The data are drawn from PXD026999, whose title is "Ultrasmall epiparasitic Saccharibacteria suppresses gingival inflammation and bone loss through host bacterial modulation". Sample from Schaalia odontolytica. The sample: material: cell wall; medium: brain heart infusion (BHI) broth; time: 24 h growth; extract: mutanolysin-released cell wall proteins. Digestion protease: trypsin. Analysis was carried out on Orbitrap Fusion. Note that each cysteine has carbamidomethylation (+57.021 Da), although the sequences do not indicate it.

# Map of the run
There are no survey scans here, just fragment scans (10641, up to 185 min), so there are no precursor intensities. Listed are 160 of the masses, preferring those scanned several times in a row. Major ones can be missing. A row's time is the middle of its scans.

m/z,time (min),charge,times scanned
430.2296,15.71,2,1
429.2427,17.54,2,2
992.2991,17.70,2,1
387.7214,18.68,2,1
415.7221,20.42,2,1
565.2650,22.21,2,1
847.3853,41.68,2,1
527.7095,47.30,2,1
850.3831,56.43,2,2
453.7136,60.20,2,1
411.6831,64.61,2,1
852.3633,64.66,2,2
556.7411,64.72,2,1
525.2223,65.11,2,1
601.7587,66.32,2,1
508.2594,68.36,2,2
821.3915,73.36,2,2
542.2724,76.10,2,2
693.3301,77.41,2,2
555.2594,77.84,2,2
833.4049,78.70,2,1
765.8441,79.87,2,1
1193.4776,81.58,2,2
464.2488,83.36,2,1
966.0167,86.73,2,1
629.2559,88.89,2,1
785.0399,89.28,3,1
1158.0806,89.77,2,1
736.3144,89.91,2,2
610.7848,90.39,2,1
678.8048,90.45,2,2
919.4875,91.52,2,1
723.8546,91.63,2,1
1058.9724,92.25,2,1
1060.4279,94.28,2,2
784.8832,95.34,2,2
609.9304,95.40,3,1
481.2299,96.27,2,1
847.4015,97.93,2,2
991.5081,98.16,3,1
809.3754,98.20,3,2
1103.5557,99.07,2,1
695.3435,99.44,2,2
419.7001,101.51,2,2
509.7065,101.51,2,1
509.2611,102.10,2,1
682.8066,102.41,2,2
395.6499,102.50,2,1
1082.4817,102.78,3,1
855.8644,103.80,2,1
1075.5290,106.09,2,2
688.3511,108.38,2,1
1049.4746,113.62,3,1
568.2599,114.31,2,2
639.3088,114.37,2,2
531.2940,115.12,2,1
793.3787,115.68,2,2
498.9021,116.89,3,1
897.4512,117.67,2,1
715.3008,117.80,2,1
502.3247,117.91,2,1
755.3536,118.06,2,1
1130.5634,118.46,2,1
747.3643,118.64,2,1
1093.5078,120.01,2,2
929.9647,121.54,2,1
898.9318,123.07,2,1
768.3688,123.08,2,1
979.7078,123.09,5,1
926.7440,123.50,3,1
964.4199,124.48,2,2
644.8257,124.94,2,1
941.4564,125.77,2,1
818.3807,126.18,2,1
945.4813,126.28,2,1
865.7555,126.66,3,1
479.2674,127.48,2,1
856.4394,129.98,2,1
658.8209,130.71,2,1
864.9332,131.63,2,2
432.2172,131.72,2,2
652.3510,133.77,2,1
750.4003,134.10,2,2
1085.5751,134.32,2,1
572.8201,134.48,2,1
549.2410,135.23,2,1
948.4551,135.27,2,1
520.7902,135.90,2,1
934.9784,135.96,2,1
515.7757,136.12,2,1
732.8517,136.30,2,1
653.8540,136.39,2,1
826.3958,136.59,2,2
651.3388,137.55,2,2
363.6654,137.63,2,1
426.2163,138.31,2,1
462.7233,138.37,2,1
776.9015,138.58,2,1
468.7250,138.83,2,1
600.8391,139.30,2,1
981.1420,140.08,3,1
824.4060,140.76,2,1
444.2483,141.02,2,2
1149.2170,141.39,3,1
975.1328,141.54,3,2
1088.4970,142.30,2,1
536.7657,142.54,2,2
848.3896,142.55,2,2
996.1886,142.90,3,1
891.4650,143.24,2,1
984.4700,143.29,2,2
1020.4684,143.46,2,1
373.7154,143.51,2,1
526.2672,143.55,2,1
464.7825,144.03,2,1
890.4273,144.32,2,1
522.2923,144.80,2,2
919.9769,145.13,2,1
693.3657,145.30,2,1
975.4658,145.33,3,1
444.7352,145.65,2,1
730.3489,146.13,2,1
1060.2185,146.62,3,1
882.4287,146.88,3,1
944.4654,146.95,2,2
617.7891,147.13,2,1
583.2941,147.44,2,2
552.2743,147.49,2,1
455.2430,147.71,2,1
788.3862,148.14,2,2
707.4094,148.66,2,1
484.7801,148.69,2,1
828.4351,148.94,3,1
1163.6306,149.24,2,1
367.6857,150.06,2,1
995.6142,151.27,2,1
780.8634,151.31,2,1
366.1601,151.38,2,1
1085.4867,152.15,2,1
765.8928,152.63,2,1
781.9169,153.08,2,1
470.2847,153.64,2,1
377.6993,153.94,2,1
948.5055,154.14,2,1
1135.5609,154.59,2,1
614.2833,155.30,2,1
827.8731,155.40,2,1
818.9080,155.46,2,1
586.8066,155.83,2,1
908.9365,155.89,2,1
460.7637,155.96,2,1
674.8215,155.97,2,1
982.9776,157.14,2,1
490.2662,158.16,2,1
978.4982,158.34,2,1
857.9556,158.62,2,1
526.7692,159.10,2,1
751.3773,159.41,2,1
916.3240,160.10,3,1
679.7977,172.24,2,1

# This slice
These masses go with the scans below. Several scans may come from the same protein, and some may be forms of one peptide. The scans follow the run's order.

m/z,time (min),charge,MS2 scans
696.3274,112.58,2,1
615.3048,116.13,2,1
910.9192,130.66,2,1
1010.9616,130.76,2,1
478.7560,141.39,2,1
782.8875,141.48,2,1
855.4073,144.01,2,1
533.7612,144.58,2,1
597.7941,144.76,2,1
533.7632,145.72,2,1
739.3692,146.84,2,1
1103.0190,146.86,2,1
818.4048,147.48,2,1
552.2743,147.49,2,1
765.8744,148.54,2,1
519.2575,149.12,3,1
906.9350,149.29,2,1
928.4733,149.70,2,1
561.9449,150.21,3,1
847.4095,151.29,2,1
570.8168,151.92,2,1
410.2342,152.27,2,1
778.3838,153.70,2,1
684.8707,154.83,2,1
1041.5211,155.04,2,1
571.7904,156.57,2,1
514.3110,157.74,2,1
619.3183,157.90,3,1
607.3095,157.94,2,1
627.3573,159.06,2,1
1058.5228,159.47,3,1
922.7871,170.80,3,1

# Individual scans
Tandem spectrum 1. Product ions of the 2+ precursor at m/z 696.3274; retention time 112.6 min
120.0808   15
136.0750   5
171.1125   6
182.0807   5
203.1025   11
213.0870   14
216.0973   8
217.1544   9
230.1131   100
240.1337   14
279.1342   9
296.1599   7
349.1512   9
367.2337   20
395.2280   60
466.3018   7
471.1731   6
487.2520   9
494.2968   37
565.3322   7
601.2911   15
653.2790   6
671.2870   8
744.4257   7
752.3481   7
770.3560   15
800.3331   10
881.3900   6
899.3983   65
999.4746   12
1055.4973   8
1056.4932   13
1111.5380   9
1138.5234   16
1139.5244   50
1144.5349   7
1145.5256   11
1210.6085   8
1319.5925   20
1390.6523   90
Suggested sequence: GLSTGLGDEGGFAPN
Estimated confidence: 60%
Next best: something unlisted, 40%
Annotated peaks:
* 230.1131 = y2
* 120.0808 = immonium F
* 213.0870 = y2-NH3
* 240.1337 = b3-H2O
* 1144.5349 = b13-H2O
* 171.1125 = b2

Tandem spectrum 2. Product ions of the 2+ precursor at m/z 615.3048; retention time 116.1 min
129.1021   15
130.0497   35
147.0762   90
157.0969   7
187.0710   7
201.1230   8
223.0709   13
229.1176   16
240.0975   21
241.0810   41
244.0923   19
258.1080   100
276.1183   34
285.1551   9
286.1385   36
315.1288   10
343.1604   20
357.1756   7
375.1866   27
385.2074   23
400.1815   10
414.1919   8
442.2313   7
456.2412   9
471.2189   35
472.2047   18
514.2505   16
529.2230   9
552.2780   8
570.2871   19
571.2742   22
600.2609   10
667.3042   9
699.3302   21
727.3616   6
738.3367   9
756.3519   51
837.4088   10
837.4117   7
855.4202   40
Suggested sequence: GVQDAVDAVVEQ
Estimated confidence: 99%
Annotated peaks:
* 258.1080 = y2-H2O
* 147.0762 = y1
* 756.3519 = b8
* 855.4202 = b9
* 286.1385 = DAV internal
* 130.0497 = y1-NH3
* 471.2189 = b5
* 276.1183 = y2
* 375.1866 = y3
* 385.2074 = VDAV internal
* 343.1604 = VQD internal
* 570.2871 = b6
* 244.0923 = QD internal
* 229.1176 = VE internal
* 129.1021 = a2
* 400.1815 = b4
* 837.4088 = b9-H2O
* 315.1288 = QDA internal
* 456.2412 = y4-H2O
* 738.3367 = b8-H2O
* 285.1551 = b3
* 667.3042 = b7-H2O
* 552.2780 = b6-H2O
* 201.1230 = VE-CO internal
* 357.1756 = y3-H2O
* 157.0969 = b2
* 187.0710 = DA internal

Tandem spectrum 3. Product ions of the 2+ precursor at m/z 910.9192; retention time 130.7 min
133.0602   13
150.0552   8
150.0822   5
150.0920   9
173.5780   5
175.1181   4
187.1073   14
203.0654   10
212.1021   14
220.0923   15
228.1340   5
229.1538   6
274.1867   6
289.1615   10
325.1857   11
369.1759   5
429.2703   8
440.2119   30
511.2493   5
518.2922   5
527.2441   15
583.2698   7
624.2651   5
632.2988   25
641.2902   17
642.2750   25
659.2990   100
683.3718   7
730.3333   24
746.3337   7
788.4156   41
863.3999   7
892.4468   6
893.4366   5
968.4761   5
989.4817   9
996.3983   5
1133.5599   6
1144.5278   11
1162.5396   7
Suggested sequence: GLSTGLGDEGGFAPNLDSN
Estimated confidence: 60%
Next best: something unlisted, 40%
Annotated peaks:
* 659.2990 = y6
* 440.2119 = PNLD internal
* 642.2750 = y6-NH3
* 730.3333 = y7
* 641.2902 = y6-H2O
* 220.0923 = y2
* 527.2441 = PNLDS internal
* 212.1021 = PN internal
* 133.0602 = y1
* 1144.5278 = b13-H2O
* 325.1857 = PNL internal
* 203.0654 = y2-NH3
* 1162.5396 = b13
* 228.1340 = NL internal

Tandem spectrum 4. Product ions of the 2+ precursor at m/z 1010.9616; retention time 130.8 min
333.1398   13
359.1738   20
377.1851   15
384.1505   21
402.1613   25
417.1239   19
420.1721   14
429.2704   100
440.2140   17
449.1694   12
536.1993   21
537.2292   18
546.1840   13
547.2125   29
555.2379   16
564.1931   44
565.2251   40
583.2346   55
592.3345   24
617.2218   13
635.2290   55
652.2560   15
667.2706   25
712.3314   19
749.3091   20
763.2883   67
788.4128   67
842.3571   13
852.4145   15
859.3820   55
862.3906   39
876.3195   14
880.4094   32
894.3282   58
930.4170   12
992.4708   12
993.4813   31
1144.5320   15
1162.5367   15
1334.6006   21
Suggested sequence: GLSTGLGDEGGFAPNLDSNAE
Estimated confidence: 60%
Next best: something unlisted, 40%
Annotated peaks:
* 859.3820 = y8
* 402.1613 = y4-H2O
* 1162.5367 = b13
* 1144.5320 = b13-H2O
* 420.1721 = y4
* 842.3571 = y8-NH3
* 333.1398 = y3
* 930.4170 = y9

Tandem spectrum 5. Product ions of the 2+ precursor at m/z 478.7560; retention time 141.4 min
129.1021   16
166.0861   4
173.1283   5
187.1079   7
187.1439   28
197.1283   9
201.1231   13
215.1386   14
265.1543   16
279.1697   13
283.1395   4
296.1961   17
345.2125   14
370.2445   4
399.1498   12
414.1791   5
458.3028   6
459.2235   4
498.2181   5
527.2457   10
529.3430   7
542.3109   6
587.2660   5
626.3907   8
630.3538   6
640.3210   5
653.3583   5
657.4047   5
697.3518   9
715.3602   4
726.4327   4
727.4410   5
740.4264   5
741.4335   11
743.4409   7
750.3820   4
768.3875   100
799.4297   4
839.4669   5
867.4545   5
Suggested sequence: AGLKPGEDVA
Estimated confidence: 99%
Annotated peaks:
* 768.3875 = b8
* 399.1498 = PGED internal
* 697.3518 = y7-H2O
* 867.4545 = b9
* 587.2660 = y6
* 653.3583 = b7
* 498.2181 = PGEDV internal
* 715.3602 = y7
* 750.3820 = b8-H2O
* 370.2445 = b4

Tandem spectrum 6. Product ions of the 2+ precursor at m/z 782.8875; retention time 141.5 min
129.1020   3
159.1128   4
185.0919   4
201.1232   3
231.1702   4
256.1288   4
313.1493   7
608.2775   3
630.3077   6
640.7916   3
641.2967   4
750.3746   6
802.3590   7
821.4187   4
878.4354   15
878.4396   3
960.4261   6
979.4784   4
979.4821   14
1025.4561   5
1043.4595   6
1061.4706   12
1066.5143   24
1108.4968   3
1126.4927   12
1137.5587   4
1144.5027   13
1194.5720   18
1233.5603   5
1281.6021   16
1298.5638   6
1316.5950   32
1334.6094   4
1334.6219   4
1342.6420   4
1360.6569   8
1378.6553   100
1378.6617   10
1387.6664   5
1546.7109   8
Suggested sequence: SVPSGASTGAFEAVER
Estimated confidence: 99%
Annotated peaks:
* 1066.5143 = y10
* 1194.5720 = y12
* 1281.6021 = y13
* 878.4354 = y8
* 979.4821 = y9
* 1378.6617 = y14
* 1360.6569 = y14-H2O
* 313.1493 = PSGA internal
* 750.3746 = y6
* 1137.5587 = y11
* 641.2967 = y13++
* 159.1128 = a2
* 821.4187 = y7

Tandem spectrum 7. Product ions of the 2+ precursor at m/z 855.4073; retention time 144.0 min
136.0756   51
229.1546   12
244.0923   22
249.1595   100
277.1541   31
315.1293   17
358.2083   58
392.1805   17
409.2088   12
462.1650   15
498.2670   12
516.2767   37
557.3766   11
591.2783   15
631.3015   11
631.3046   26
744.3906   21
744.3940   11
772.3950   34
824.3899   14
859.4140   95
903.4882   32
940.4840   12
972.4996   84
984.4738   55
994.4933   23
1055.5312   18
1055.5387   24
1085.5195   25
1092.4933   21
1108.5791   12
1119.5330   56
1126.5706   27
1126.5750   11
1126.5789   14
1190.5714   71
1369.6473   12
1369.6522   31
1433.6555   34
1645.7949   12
Suggested sequence: YIDQAM[+15.9949]LDLDGTPNK
Estimated confidence: 50%
Next best: YIDQAM[+15.9949]IDLDGTPNK, 50%
The I/L forms fit the peaks equally well.
Annotated peaks (best match):
* 249.1595 = a2
* 859.4140 = y8
* 972.4996 = y9
* 1190.5714 = y11
* 358.2083 = y3
* 1119.5330 = y10
* 136.0756 = immonium Y
* 516.2767 = y5
* 1433.6555 = y13
* 277.1541 = b2
* 1369.6522 = y13-CH4SO
* 1126.5706 = y11-CH4SO
* 631.3046 = y6
* 1055.5387 = y10-CH4SO
* 244.0923 = DQ internal
* 744.3906 = y7
* 392.1805 = b3
* 315.1293 = DQA internal
* 462.1650 = DQAM[+15.9949] internal
* 591.2783 = b5
* 498.2670 = y5-H2O

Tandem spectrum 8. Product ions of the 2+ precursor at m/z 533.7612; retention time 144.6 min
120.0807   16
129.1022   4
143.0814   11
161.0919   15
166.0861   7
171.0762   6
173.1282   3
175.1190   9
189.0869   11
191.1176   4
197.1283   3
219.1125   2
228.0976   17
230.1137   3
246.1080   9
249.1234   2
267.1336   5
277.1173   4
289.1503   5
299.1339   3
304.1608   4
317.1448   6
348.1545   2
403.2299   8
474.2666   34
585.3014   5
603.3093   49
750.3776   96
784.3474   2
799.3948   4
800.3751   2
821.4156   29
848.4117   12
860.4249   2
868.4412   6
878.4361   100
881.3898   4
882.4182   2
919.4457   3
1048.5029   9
Relative to scan 6, this peptide measures about 498.25 Da lighter. Recurring here: that scan's y6, y7 and y8.
Suggested sequence: STGAFEAVER
Estimated confidence: 99%
Annotated peaks:
* 878.4361 = y8
* 750.3776 = y6
* 603.3093 = y5
* 474.2666 = y4
* 821.4156 = y7
* 228.0976 = b3-H2O
* 120.0807 = immonium F
* 161.0919 = a2
* 189.0869 = b2
* 246.1080 = b3
* 175.1190 = y1
* 403.2299 = y3
* 171.0762 = b2-H2O
* 317.1448 = b4
* 585.3014 = y5-H2O
* 289.1503 = a4
* 304.1608 = y2
* 277.1173 = FE internal
* 191.1176 = AF-CO internal
* 299.1339 = b4-H2O
* 230.1137 = TGA internal
* 348.1545 = AFE internal
* 860.4249 = y8-H2O
* 219.1125 = AF internal
* 249.1234 = FE-CO internal

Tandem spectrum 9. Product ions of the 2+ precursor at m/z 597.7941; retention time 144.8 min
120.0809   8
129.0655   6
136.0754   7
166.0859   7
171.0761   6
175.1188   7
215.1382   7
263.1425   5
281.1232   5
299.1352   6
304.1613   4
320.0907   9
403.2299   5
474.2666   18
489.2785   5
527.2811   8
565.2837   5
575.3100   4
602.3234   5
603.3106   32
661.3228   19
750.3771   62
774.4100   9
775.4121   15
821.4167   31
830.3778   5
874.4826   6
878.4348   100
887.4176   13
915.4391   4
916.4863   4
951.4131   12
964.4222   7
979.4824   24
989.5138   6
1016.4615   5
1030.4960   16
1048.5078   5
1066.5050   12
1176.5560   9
Relative to scan 8, this peptide measures about 128.07 Da heavier. The peaks in common include that scan's y1, y2, y3, y4, y5, y6, y7 and y8.
Suggested sequence: GASTGAFEAVER
Estimated confidence: 99%
Annotated peaks:
* 878.4348 = y8
* 750.3771 = y6
* 603.3106 = y5
* 821.4167 = y7
* 979.4824 = y9
* 474.2666 = y4
* 120.0809 = immonium F
* 175.1188 = y1
* 299.1352 = b4-H2O
* 129.0655 = b2
* 403.2299 = y3
* 1048.5078 = y10-H2O
* 304.1613 = y2

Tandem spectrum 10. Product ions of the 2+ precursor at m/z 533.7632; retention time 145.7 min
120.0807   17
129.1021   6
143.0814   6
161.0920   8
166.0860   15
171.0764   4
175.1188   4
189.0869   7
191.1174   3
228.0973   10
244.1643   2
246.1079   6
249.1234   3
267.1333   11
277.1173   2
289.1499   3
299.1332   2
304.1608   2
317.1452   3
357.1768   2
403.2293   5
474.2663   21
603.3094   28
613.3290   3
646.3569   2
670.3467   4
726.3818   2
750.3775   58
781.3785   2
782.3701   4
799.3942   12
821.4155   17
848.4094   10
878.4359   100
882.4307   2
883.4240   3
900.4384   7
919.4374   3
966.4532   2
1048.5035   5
Same precursor as scan 8. Recurring here: that scan's y1, y2, y3, y4, y5, y6, y7 and y8.
Suggested sequence: STGAFEAVER
Estimated confidence: 99%
Annotated peaks:
* 878.4359 = y8
* 750.3775 = y6
* 603.3094 = y5
* 474.2663 = y4
* 120.0807 = immonium F
* 821.4155 = y7
* 228.0973 = b3-H2O
* 161.0920 = a2
* 189.0869 = b2
* 246.1079 = b3
* 403.2293 = y3
* 175.1188 = y1
* 171.0764 = b2-H2O
* 289.1499 = a4
* 317.1452 = b4
* 249.1234 = FE-CO internal
* 299.1332 = b4-H2O
* 277.1173 = FE internal
* 304.1608 = y2

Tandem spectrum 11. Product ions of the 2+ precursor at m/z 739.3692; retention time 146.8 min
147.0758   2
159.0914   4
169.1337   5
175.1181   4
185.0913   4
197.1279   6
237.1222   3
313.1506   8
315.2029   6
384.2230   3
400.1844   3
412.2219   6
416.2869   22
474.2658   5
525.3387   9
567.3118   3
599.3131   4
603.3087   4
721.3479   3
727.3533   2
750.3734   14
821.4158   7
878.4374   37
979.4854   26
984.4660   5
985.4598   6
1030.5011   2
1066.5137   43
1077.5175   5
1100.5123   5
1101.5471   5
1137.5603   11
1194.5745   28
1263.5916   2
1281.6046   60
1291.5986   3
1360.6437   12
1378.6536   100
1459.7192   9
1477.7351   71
Relative to scan 6, this peptide measures about 87.04 Da lighter. Recurring here: scan 6's y7, y8, y9, y10, y11, y12, y13 and y14.
Suggested sequence: VPSGASTGAFEAVER
Estimated confidence: 99%
Annotated peaks:
* 1378.6536 = y14
* 1477.7351 = precursor
* 1281.6046 = y13
* 1066.5137 = y10
* 878.4374 = y8
* 1194.5745 = y12
* 979.4854 = y9
* 750.3734 = y6
* 1360.6437 = y14-H2O
* 1137.5603 = y11
* 313.1506 = PSGA internal
* 821.4158 = y7
* 197.1279 = b2
* 412.2219 = b5
* 474.2658 = y4
* 169.1337 = a2
* 603.3087 = y5
* 185.0913 = PS internal
* 175.1181 = y1
* 384.2230 = a5
* 400.1844 = PSGAS internal
* 1263.5916 = y13-H2O

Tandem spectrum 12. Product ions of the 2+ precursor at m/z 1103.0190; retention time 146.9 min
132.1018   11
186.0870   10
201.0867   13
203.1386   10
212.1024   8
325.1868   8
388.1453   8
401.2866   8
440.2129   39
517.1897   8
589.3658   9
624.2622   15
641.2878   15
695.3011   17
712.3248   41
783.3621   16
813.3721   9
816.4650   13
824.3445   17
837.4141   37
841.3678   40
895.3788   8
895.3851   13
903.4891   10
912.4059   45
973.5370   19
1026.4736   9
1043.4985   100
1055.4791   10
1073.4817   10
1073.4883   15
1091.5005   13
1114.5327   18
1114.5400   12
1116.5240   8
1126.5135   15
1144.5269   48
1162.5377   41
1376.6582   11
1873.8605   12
Suggested sequence: GLSTGLGDEGGFAPNLDSNAEAL
Estimated confidence: 60%
Next best: something unlisted, 40%
Annotated peaks:
* 1043.4985 = y10
* 1144.5269 = b13-H2O
* 1162.5377 = b13
* 440.2129 = PNLD internal
* 1073.4883 = b12-H2O
* 641.2878 = PNLDSN internal
* 1091.5005 = b12
* 1114.5400 = y11
* 1873.8605 = b20
* 132.1018 = y1
* 203.1386 = y2
* 1026.4736 = y10-NH3
* 325.1868 = PNL internal
* 388.1453 = DSNA internal

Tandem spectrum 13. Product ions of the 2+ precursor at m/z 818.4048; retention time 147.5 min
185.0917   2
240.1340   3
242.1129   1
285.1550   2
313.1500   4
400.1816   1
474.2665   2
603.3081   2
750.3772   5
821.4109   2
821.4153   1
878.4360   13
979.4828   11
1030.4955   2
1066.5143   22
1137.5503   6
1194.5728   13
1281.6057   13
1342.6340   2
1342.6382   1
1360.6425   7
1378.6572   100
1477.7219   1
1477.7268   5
Relative to scan 6, the neutral mass is about 71.03 Da heavier. The peaks in common include scan 6's y7, y8, y9, y10, y11, y12, y13 and y14.
Suggested sequence: ASVPSGASTGAFEAVER
Estimated confidence: 99%
Annotated peaks:
* 1378.6572 = y14
* 1066.5143 = y10
* 1281.6057 = y13
* 878.4360 = y8
* 1194.5728 = y12
* 979.4828 = y9
* 1360.6425 = y14-H2O
* 1137.5503 = y11
* 750.3772 = y6
* 1477.7268 = y15
* 313.1500 = PSGA internal
* 240.1340 = b3-H2O
* 474.2665 = y4
* 185.0917 = PS internal
* 603.3081 = y5
* 242.1129 = PSG internal
* 400.1816 = PSGAS internal
* 821.4153 = y7

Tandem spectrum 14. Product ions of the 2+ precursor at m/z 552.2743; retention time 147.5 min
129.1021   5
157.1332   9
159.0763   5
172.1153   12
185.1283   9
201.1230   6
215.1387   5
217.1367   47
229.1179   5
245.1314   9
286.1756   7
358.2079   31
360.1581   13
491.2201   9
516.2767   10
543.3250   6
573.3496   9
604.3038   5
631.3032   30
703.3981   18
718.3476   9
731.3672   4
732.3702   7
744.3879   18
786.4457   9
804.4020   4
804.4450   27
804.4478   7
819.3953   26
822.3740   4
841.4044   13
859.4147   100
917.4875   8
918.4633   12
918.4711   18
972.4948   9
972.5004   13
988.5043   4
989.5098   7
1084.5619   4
Suggested sequence: MLDLDGTPNK
Estimated confidence: 50%
Next best: MIDLDGTPNK, 50%
The I/L forms fit the peaks equally well.
Annotated peaks (best match):
* 859.4147 = y8
* 217.1367 = a2
* 358.2079 = y3
* 631.3032 = y6
* 744.3879 = y7
* 972.5004 = y9
* 360.1581 = b3
* 841.4044 = y8-H2O
* 516.2767 = y5
* 245.1314 = b2
* 201.1230 = LD-CO internal
* 159.0763 = GT internal
* 129.1021 = y1-H2O
* 229.1179 = LD internal

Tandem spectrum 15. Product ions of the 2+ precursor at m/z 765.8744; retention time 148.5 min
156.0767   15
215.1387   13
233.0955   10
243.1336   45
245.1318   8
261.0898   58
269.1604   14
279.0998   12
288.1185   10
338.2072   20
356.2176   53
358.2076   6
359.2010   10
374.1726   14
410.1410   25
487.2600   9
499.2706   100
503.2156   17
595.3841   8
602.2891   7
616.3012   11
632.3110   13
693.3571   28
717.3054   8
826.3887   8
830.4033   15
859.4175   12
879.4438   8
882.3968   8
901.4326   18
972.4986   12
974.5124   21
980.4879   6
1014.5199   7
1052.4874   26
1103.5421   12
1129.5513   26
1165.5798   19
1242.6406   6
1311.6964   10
Suggested sequence: SAEIDLAIDQDPSR at M+1
Estimated confidence: 90%
Annotated peaks:
* 1129.5513 = y10
* 901.4326 = y8
* 830.4033 = y7
* 288.1185 = b3
* 359.2010 = y3
* 717.3054 = y6
* 1014.5199 = y9
* 602.2891 = y5
* 1242.6406 = y11

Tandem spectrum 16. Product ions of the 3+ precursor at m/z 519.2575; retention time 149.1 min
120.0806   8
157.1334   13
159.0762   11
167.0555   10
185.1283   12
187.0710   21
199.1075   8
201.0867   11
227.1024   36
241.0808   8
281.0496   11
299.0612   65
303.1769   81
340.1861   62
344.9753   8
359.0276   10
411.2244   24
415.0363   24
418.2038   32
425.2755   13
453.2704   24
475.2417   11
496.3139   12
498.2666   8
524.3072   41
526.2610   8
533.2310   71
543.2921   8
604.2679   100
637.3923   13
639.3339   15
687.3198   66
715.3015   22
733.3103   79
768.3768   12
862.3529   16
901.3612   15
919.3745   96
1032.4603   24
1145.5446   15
Suggested sequence: IAPELIGEEADDQR
Estimated confidence: 99%
Annotated peaks:
* 604.2679 = y5
* 919.3745 = y8
* 303.1769 = y2
* 733.3103 = y6
* 533.2310 = y4
* 340.1861 = PEL internal
* 524.3072 = b5
* 227.1024 = PE internal
* 418.2038 = y3
* 411.2244 = b4
* 453.2704 = PELI internal
* 1032.4603 = y9
* 715.3015 = y6-H2O
* 187.0710 = GE internal
* 862.3529 = y7
* 1145.5446 = y10
* 901.3612 = y8-H2O
* 639.3339 = PELIGE internal
* 157.1334 = a2
* 637.3923 = b6
* 496.3139 = a5
* 185.1283 = b2
* 201.0867 = EA internal
* 159.0762 = GE-CO internal
* 199.1075 = PE-CO internal

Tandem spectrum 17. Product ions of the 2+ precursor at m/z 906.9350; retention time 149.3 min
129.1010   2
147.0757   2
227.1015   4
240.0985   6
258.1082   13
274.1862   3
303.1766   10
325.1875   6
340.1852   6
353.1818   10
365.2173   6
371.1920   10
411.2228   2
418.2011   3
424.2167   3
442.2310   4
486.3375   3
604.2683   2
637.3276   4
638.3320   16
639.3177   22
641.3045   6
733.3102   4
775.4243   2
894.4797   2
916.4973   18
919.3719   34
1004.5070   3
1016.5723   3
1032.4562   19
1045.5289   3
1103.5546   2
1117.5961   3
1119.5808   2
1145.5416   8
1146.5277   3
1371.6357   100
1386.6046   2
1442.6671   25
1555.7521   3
Against scan 16, this peptide measures about 257.10 Da heavier. Shared peaks include scan 16's y2, y3, y5, y6, y8, y9 and y10. Shifted by that mass: scan 16's b2 to 442.2310 (b4 here).
Suggested sequence: EQIAPELIGEEADDQR
Estimated confidence: 99%
Annotated peaks:
* 1371.6357 = y12
* 919.3719 = y8
* 1442.6671 = y13
* 1032.4562 = y9
* 258.1082 = b2
* 353.1818 = b3-H2O
* 303.1766 = y2
* 371.1920 = b3
* 1145.5416 = y10
* 240.0985 = b2-H2O
* 340.1852 = PEL internal
* 733.3102 = y6
* 227.1015 = PE internal
* 442.2310 = b4
* 1555.7521 = y14
* 424.2167 = b4-H2O
* 418.2011 = y3
* 604.2683 = y5
* 411.2228 = IAPE internal

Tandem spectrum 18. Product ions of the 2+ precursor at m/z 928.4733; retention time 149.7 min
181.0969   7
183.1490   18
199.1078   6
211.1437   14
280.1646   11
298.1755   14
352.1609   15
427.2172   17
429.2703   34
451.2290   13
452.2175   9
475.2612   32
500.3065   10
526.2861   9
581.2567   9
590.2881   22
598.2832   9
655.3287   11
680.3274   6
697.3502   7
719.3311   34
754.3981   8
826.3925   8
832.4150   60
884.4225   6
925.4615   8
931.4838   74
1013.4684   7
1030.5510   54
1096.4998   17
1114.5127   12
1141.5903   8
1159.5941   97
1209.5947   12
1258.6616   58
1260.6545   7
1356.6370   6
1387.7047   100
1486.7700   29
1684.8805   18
Suggested sequence: GNPTVEVEVVLEDGTAAR
Estimated confidence: 99%
Annotated peaks:
* 1387.7047 = y13
* 1159.5941 = y11
* 931.4838 = y9
* 832.4150 = y8
* 1258.6616 = y12
* 1030.5510 = y10
* 719.3311 = y7
* 475.2612 = y5
* 1486.7700 = y14
* 590.2881 = y6
* 1684.8805 = y16
* 427.2172 = PTVE internal
* 352.1609 = b4-H2O
* 298.1755 = PTV internal
* 451.2290 = b5-H2O
* 280.1646 = PTV-H2O internal
* 655.3287 = PTVEVE internal
* 598.2832 = b6
* 581.2567 = b6-NH3
* 452.2175 = b5-NH3
* 526.2861 = PTVEV internal
* 826.3925 = b8
* 925.4615 = b9
* 1141.5903 = y11-H2O
* 181.0969 = PT-H2O internal
* 697.3502 = b7
* 199.1078 = PT internal
* 680.3274 = b7-NH3

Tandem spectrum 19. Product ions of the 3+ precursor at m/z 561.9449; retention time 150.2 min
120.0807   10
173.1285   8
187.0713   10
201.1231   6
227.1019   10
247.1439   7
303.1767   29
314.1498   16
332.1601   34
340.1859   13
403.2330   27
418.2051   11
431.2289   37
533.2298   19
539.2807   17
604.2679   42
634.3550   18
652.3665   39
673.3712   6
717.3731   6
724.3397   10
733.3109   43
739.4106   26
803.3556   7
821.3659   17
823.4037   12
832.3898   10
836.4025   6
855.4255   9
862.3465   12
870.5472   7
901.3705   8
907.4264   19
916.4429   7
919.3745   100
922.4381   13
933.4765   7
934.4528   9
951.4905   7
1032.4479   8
Against scan 16, this peptide measures about 128.06 Da heavier. Recurring here: scan 16's y2, y3, y4, y5, y6, y7, y8 and y9. Moved by the same mass: scan 16's b4 to 539.2807 (b5 here), b5 to 652.3665 (b6 here).
Suggested sequence: QIAPELIGEEADDQR
Estimated confidence: 99%
Annotated peaks:
* 919.3745 = y8
* 733.3109 = y6
* 604.2679 = y5
* 652.3665 = b6
* 303.1767 = y2
* 533.2298 = y4
* 634.3550 = b6-H2O
* 539.2807 = b5
* 340.1859 = PEL internal
* 862.3465 = y7
* 418.2051 = y3
* 227.1019 = PE internal
* 187.0713 = GE internal
* 901.3705 = y8-H2O
* 1032.4479 = y9

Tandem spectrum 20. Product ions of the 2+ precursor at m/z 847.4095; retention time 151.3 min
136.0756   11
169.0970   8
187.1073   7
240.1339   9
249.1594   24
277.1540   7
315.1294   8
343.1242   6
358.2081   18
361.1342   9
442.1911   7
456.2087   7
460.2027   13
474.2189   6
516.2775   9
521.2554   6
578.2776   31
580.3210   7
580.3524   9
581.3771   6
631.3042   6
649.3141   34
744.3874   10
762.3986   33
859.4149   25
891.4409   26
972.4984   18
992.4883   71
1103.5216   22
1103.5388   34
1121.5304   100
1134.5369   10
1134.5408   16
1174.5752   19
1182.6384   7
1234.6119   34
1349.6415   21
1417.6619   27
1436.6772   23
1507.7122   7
Suggested sequence: YIDQAMLDLDGTPNK
Estimated confidence: 50%
Next best: YIDQAMIDLDGTPNK, 50%
The I/L forms fit the peaks equally well.
Annotated peaks (best match):
* 1103.5388 = y10
* 1417.6619 = y13
* 859.4149 = y8
* 249.1594 = a2
* 1174.5752 = y11
* 972.4984 = y9
* 358.2081 = y3
* 136.0756 = immonium Y
* 744.3874 = y7
* 516.2775 = y5
* 315.1294 = DQA internal
* 277.1540 = b2
* 631.3042 = y6

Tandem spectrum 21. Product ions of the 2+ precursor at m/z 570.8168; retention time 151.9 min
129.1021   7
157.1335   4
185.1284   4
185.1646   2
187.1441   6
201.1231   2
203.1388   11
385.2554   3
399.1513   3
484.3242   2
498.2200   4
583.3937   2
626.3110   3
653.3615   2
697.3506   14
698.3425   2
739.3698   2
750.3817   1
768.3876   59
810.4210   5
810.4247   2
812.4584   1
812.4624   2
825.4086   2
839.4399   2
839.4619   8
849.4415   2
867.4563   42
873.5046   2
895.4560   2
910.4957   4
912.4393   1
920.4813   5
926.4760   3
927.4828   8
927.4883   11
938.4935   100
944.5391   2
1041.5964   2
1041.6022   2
Against scan 5, the neutral mass is about 184.12 Da heavier. The peaks in common include scan 5's b7, b8 and b9.
Suggested sequence: AGLKPGEDVALA
Estimated confidence: 85%
Next best: something unlisted, 15%
Annotated peaks:
* 938.4935 = b10
* 768.3876 = b8
* 867.4563 = b9
* 203.1388 = y2
* 839.4619 = a9
* 920.4813 = b10-H2O
* 498.2200 = PGEDV internal
* 910.4957 = a10
* 185.1284 = y2-H2O
* 399.1513 = PGED internal
* 653.3615 = b7
* 849.4415 = b9-H2O
* 750.3817 = b8-H2O

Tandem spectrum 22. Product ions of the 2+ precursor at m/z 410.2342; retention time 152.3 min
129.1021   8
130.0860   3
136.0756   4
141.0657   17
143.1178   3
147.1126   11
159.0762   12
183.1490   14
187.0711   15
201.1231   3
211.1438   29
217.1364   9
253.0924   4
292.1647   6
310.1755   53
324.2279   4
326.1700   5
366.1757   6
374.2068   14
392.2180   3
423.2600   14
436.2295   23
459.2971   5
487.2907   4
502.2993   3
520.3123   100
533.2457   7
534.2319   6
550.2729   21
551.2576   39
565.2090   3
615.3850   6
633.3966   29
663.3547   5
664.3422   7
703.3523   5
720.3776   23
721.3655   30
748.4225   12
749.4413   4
Suggested sequence: ADLPLYK
Estimated confidence: 99%
Annotated peaks:
* 520.3123 = y4
* 310.1755 = y2
* 633.3966 = y5
* 211.1438 = LP internal
* 187.0711 = b2
* 374.2068 = PLY internal
* 183.1490 = LP-CO internal
* 423.2600 = y3
* 748.4225 = y6
* 159.0762 = a2
* 147.1126 = y1
* 129.1021 = y1-H2O
* 292.1647 = y2-H2O
* 326.1700 = DLP internal
* 324.2279 = LPL internal
* 136.0756 = immonium Y
* 487.2907 = LPLY internal
* 130.0860 = y1-NH3
* 502.2993 = y4-H2O

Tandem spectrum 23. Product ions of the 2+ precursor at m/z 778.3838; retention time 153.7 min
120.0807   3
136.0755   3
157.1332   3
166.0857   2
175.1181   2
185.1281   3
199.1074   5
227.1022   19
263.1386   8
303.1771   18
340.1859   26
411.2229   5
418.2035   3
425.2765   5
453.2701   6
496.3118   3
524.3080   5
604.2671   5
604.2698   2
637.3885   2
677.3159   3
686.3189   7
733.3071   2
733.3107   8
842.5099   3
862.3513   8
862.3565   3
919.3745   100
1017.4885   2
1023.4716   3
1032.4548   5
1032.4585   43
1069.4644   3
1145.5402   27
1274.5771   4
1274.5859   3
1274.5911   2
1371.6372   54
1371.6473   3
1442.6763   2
Same neutral mass as scan 16, at another charge, but 5 min later. The peaks in common include that scan's y2, y3, y5, y6, y7, y8, y9 and y10.
Suggested sequence: IAPELIGEEADDQR
Estimated confidence: 99%
Annotated peaks:
* 919.3745 = y8
* 1371.6372 = y12
* 1032.4585 = y9
* 1145.5402 = y10
* 340.1859 = PEL internal
* 227.1022 = PE internal
* 303.1771 = y2
* 862.3513 = y7
* 733.3107 = y6
* 686.3189 = y12++
* 453.2701 = PELI internal
* 524.3080 = b5
* 199.1074 = PE-CO internal
* 411.2229 = b4
* 1274.5859 = y11
* 677.3159 = y12-H2O++
* 496.3118 = a5
* 185.1281 = b2
* 157.1332 = a2
* 418.2035 = y3
* 604.2698 = y5
* 637.3885 = b6
* 175.1181 = y1
* 1442.6763 = y13

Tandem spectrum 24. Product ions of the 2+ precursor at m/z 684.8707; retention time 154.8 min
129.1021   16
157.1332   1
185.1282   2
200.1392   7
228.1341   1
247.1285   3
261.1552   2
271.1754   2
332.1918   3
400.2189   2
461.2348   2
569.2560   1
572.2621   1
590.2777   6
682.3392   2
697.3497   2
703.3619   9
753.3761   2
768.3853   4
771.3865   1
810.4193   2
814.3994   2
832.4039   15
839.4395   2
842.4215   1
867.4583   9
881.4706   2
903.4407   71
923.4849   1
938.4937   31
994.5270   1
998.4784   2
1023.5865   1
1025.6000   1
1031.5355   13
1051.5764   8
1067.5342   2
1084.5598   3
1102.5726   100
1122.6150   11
Against scan 21, this peptide measures about 228.11 Da heavier. Recurring here: that scan's b8, b9 and b10.
Suggested sequence: AGLKPGEDVALALD
Estimated confidence: 80%
Next best: something unlisted, 20%
Annotated peaks:
* 938.4937 = b10
* 1122.6150 = b12
* 867.4583 = b9
* 1051.5764 = b11
* 768.3853 = b8
* 247.1285 = y2
* 461.2348 = b10-NH3++
* 1023.5865 = a11

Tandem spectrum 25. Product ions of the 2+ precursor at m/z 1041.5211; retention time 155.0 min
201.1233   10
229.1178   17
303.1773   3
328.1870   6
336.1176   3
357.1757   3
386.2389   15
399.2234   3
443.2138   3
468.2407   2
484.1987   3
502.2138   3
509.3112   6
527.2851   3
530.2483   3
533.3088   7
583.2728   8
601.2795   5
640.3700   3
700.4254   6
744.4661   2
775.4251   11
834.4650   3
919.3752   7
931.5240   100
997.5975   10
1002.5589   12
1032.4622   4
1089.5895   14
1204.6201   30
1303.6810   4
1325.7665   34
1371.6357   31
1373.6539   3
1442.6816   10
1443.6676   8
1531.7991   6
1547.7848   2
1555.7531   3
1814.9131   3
Against scan 17, the neutral mass is about 269.17 Da heavier. Shared peaks include scan 17's y2, y8, y9, y12, y13 and y14. Shifted by that mass: that scan's b2 to 527.2851 (b5 here), b3 to 640.3700 (b6 here).
Suggested sequence: AVVEQIAPELIGEEADDQR
Estimated confidence: 90%
Annotated peaks:
* 1371.6357 = y12
* 1442.6816 = y13
* 919.3752 = y8
* 1531.7991 = b15-H2O
* 1032.4622 = y9
* 1555.7531 = y14
* 640.3700 = b6
* 303.1773 = y2
* 399.2234 = b4
* 527.2851 = b5

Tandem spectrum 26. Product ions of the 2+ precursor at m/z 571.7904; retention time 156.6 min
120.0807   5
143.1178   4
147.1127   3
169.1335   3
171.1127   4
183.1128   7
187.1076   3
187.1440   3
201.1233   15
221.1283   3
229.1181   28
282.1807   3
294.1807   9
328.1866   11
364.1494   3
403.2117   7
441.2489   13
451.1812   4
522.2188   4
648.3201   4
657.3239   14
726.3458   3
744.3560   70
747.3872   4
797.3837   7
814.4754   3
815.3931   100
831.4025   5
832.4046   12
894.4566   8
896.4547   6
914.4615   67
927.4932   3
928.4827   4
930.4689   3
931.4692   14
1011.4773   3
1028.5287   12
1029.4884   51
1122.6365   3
Suggested sequence: LDVASSEFFK
Estimated confidence: 99%
Annotated peaks:
* 815.3931 = y7
* 744.3560 = y6
* 914.4615 = y8
* 1029.4884 = y9
* 229.1181 = b2
* 201.1233 = a2
* 657.3239 = y5
* 441.2489 = y3
* 328.1866 = b3
* 294.1807 = y2
* 797.3837 = y7-H2O
* 896.4547 = y8-H2O
* 120.0807 = immonium F
* 171.1127 = VA internal
* 143.1178 = VA-CO internal
* 451.1812 = SSEF internal
* 1011.4773 = y9-H2O
* 726.3458 = y6-H2O
* 147.1127 = y1
* 364.1494 = SEF internal

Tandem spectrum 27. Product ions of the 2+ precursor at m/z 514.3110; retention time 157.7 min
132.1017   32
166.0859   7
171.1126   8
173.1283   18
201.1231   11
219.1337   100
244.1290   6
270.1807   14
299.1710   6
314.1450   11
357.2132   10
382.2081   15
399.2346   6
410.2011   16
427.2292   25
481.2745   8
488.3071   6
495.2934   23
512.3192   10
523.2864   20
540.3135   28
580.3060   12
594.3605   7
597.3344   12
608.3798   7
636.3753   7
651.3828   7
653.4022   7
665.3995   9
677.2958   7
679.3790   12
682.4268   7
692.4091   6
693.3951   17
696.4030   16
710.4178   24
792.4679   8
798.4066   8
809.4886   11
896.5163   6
Suggested sequence: LGANAILGVSL
Estimated confidence: 99%
Annotated peaks:
* 219.1337 = y2
* 132.1017 = y1
* 540.3135 = b6
* 427.2292 = b5
* 710.4178 = b8
* 523.2864 = b6-NH3
* 693.3951 = b8-NH3
* 410.2011 = b5-NH3
* 270.1807 = LGV internal
* 314.1450 = GANA internal
* 201.1231 = y2-H2O
* 809.4886 = b9
* 357.2132 = y4-H2O
* 512.3192 = a6
* 171.1126 = b2
* 792.4679 = b9-NH3
* 682.4268 = a8
* 653.4022 = b7
* 636.3753 = b7-NH3
* 488.3071 = y5
* 692.4091 = b8-H2O
* 399.2346 = a5
* 244.1290 = GVS internal
* 299.1710 = NAI internal
* 896.5163 = b10

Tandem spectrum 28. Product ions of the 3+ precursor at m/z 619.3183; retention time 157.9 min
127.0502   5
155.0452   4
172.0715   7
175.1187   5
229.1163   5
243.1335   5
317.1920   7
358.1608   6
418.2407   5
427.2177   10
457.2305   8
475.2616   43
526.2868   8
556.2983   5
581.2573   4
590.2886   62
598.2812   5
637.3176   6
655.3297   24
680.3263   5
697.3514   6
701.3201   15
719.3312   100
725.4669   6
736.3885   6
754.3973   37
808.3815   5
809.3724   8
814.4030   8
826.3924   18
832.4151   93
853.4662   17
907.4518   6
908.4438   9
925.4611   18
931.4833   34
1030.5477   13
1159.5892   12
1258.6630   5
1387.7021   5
Same neutral mass as scan 18, in a different charge state, but 8 min later. Recurring here: scan 18's y6, y7, y8, y9, y10, y11, y12 and y13.
Suggested sequence: GNPTVEVEVVLEDGTAAR
Estimated confidence: 99%
Annotated peaks:
* 719.3312 = y7
* 832.4151 = y8
* 590.2886 = y6
* 475.2616 = y5
* 931.4833 = y9
* 655.3297 = PTVEVE internal
* 925.4611 = b9
* 826.3924 = b8
* 701.3201 = y7-H2O
* 1030.5477 = y10
* 1159.5892 = y11
* 427.2177 = PTVE internal
* 809.3724 = b8-NH3
* 526.2868 = PTVEV internal
* 457.2305 = VEVE internal
* 814.4030 = y8-H2O
* 172.0715 = b2
* 317.1920 = y3
* 907.4518 = b9-H2O
* 697.3514 = b7
* 358.1608 = EVE internal
* 598.2812 = b6
* 418.2407 = y4
* 808.3815 = b8-H2O
* 243.1335 = LE internal
* 1258.6630 = y12
* 175.1187 = y1
* 229.1163 = VE internal
* 680.3263 = b7-NH3
* 1387.7021 = y13
* 581.2573 = b6-NH3
* 155.0452 = b2-NH3

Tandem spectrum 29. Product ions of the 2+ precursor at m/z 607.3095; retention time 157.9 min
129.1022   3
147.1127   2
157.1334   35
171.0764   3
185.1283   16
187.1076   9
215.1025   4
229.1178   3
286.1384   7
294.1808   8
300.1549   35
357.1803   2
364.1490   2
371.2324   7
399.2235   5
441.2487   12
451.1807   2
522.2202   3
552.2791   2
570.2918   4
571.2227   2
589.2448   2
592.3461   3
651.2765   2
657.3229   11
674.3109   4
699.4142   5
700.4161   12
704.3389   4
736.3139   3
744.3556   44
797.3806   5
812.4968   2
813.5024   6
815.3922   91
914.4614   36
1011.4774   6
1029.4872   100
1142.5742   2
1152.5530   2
Compared with scan 26, this peptide measures about 71.04 Da heavier. The peaks in common include scan 26's y1, y2, y3, y5, y6, y7, y8 and y9. Shifted by that mass: scan 26's b2 to 300.1549 (b3 here), b3 to 399.2235 (b4 here).
Suggested sequence: ALDVASSEFFK
Estimated confidence: 99%
Annotated peaks:
* 1029.4872 = y9
* 815.3922 = y7
* 744.3556 = y6
* 914.4614 = y8
* 300.1549 = b3
* 157.1334 = a2
* 185.1283 = b2
* 441.2487 = y3
* 657.3229 = y5
* 187.1076 = DV-CO internal
* 294.1808 = y2
* 286.1384 = DVA internal
* 1011.4774 = y9-H2O
* 797.3806 = y7-H2O
* 399.2235 = b4
* 215.1025 = DV internal
* 570.2918 = y4
* 229.1178 = LD internal
* 129.1022 = y1-H2O
* 451.1807 = SSEF internal
* 147.1127 = y1
* 552.2791 = y4-H2O
* 1142.5742 = y10
* 364.1490 = SEF internal

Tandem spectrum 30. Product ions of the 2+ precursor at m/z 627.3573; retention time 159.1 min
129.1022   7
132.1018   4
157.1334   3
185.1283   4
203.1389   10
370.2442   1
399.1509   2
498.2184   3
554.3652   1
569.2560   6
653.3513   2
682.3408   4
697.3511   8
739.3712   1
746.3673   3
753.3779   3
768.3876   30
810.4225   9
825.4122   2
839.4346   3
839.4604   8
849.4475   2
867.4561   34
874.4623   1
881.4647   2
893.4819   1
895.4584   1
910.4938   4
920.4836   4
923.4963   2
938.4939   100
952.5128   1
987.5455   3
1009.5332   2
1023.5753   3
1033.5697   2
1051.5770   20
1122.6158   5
Against scan 21, this peptide measures about 113.08 Da heavier. Shared peaks include that scan's b8, b9 and b10.
Suggested sequence: AGLKPGEDVALAL
Estimated confidence: 99%
Annotated peaks:
* 938.4939 = b10
* 867.4561 = b9
* 768.3876 = b8
* 1051.5770 = b11
* 203.1389 = y2
* 839.4604 = a9
* 569.2560 = PGEDVA internal
* 1122.6158 = b12
* 910.4938 = a10
* 920.4836 = b10-H2O
* 185.1283 = y2-H2O
* 132.1018 = y1
* 498.2184 = PGEDV internal
* 1023.5753 = a11
* 399.1509 = PGED internal
* 849.4475 = b9-H2O
* 1033.5697 = b11-H2O
* 370.2442 = b4

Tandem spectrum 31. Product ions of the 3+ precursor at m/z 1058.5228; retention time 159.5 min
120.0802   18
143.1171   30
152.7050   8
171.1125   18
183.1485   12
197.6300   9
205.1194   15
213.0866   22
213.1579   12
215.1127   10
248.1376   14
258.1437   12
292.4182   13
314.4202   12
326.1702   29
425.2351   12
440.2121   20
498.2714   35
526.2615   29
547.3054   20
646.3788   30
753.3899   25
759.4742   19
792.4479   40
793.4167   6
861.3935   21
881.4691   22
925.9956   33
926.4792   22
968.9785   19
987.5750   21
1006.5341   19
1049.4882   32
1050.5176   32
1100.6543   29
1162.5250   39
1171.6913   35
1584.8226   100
Suggested sequence: GLSTGLGDEGGFAPNLDSNAEALDLIVSAIEK
Estimated confidence: 90%
Annotated peaks:
* 1162.5250 = b13
* 1171.6913 = y11
* 143.1171 = a2
* 646.3788 = y6
* 1100.6543 = y10
* 987.5750 = y9
* 547.3054 = y5
* 440.2121 = PNLD internal
* 1006.5341 = y19++
* 759.4742 = y7
* 120.0802 = immonium F
* 171.1125 = b2
* 258.1437 = b3

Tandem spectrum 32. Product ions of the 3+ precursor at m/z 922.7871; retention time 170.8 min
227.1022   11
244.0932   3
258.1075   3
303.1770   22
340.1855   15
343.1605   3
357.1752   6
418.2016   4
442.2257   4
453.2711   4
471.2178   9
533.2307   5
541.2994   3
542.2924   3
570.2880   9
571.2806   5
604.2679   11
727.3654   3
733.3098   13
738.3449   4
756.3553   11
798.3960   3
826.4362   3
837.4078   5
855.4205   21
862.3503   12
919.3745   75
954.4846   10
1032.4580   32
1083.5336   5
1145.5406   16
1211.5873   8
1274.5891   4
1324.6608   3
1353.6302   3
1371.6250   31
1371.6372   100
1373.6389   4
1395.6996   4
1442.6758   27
Compared with scan 25, this peptide measures about 684.31 Da heavier. The peaks in common include that scan's y2, y8, y9, y12 and y13. Moved by the same mass: scan 25's b4 to 1083.5336 (b11 here), b5 to 1211.5873 (b12 here), b6 to 1324.6608 (b13 here).
Suggested sequence: GVQDAVDAVVEQIAPELIGEEADDQR
Estimated confidence: 99%
Annotated peaks:
* 1371.6372 = y12
* 919.3745 = y8
* 1032.4580 = y9
* 1442.6758 = y13
* 303.1770 = y2
* 855.4205 = b9
* 1145.5406 = y10
* 340.1855 = PEL internal
* 733.3098 = y6
* 862.3503 = y7
* 756.3553 = b8
* 604.2679 = y5
* 227.1022 = PE internal
* 954.4846 = b10
* 471.2178 = b5
* 570.2880 = b6
* 1211.5873 = b12
* 357.1752 = VEQ internal
* 533.2307 = y4
* 1083.5336 = b11
* 837.4078 = b9-H2O
* 738.3449 = b8-H2O
* 1395.6996 = b14
* 418.2016 = y3
* 453.2711 = PELI internal
* 442.2257 = EQIA internal
* 1274.5891 = y11
* 258.1075 = EQ internal
* 244.0932 = QD internal
* 1324.6608 = b13
* 542.2924 = a6
* 343.1605 = VQD internal
* 1353.6302 = y12-H2O

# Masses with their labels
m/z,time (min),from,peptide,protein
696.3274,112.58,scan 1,GLSTGLGDEGGFAPN (uncertain),"eno, if the peptide is right"
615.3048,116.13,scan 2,GVQDAVDAVVEQ,eno
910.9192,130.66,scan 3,GLSTGLGDEGGFAPNLDSN (uncertain),"eno, if the peptide is right"
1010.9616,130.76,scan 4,GLSTGLGDEGGFAPNLDSNAE (uncertain),"eno, if the peptide is right"
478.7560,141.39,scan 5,AGLKPGEDVA,eno
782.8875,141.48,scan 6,SVPSGASTGAFEAVER,eno
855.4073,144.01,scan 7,YIDQAM[+15.9949]LDLDGTPNK (I or L uncertain),eno
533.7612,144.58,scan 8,STGAFEAVER,eno
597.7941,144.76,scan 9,GASTGAFEAVER,eno
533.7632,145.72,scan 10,STGAFEAVER,eno
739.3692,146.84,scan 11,VPSGASTGAFEAVER,eno
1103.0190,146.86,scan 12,GLSTGLGDEGGFAPNLDSNAEAL (uncertain),"eno, if the peptide is right"
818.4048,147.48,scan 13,ASVPSGASTGAFEAVER,eno
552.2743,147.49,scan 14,MLDLDGTPNK (I or L uncertain),eno
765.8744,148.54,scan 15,SAEIDLAIDQDPSR at M+1,Tryptophan--tRNA ligase (A0A0V8RT72)
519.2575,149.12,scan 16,IAPELIGEEADDQR,eno
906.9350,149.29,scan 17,EQIAPELIGEEADDQR,eno
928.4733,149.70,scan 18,GNPTVEVEVVLEDGTAAR,eno
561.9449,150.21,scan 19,QIAPELIGEEADDQR,eno
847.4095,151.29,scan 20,YIDQAMLDLDGTPNK (I or L uncertain),eno
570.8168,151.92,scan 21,AGLKPGEDVALA,eno
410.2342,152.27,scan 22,ADLPLYK,eno
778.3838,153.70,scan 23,IAPELIGEEADDQR,eno
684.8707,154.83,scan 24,AGLKPGEDVALALD (uncertain),"eno, if the peptide is right"
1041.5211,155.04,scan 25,AVVEQIAPELIGEEADDQR,eno
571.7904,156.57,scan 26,LDVASSEFFK,eno
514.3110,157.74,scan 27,LGANAILGVSL,eno
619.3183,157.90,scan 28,GNPTVEVEVVLEDGTAAR,eno
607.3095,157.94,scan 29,ALDVASSEFFK,eno
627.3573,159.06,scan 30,AGLKPGEDVALAL,eno
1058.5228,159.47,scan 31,GLSTGLGDEGGFAPNLDSNAEALDLIVSAIEK,eno
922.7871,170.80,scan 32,GVQDAVDAVVEQIAPELIGEEADDQR,eno

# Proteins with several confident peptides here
- Scans 2, 5, 6, 7, 8, 9, 10, 11, 13, 14, 16, 17, 18, 19, 20, 21, 22, 23, 25, 26, 27, 28, 29, 30, 31 and 32: 22 peptides of Enolase (eno, A0A2I1HYN2). These scans cover residues 38-72, 84-124, 127-137, 147-153 and 218-271 of its 446 residues. Scans 1, 3, 4, 12 and 24 may belong here too.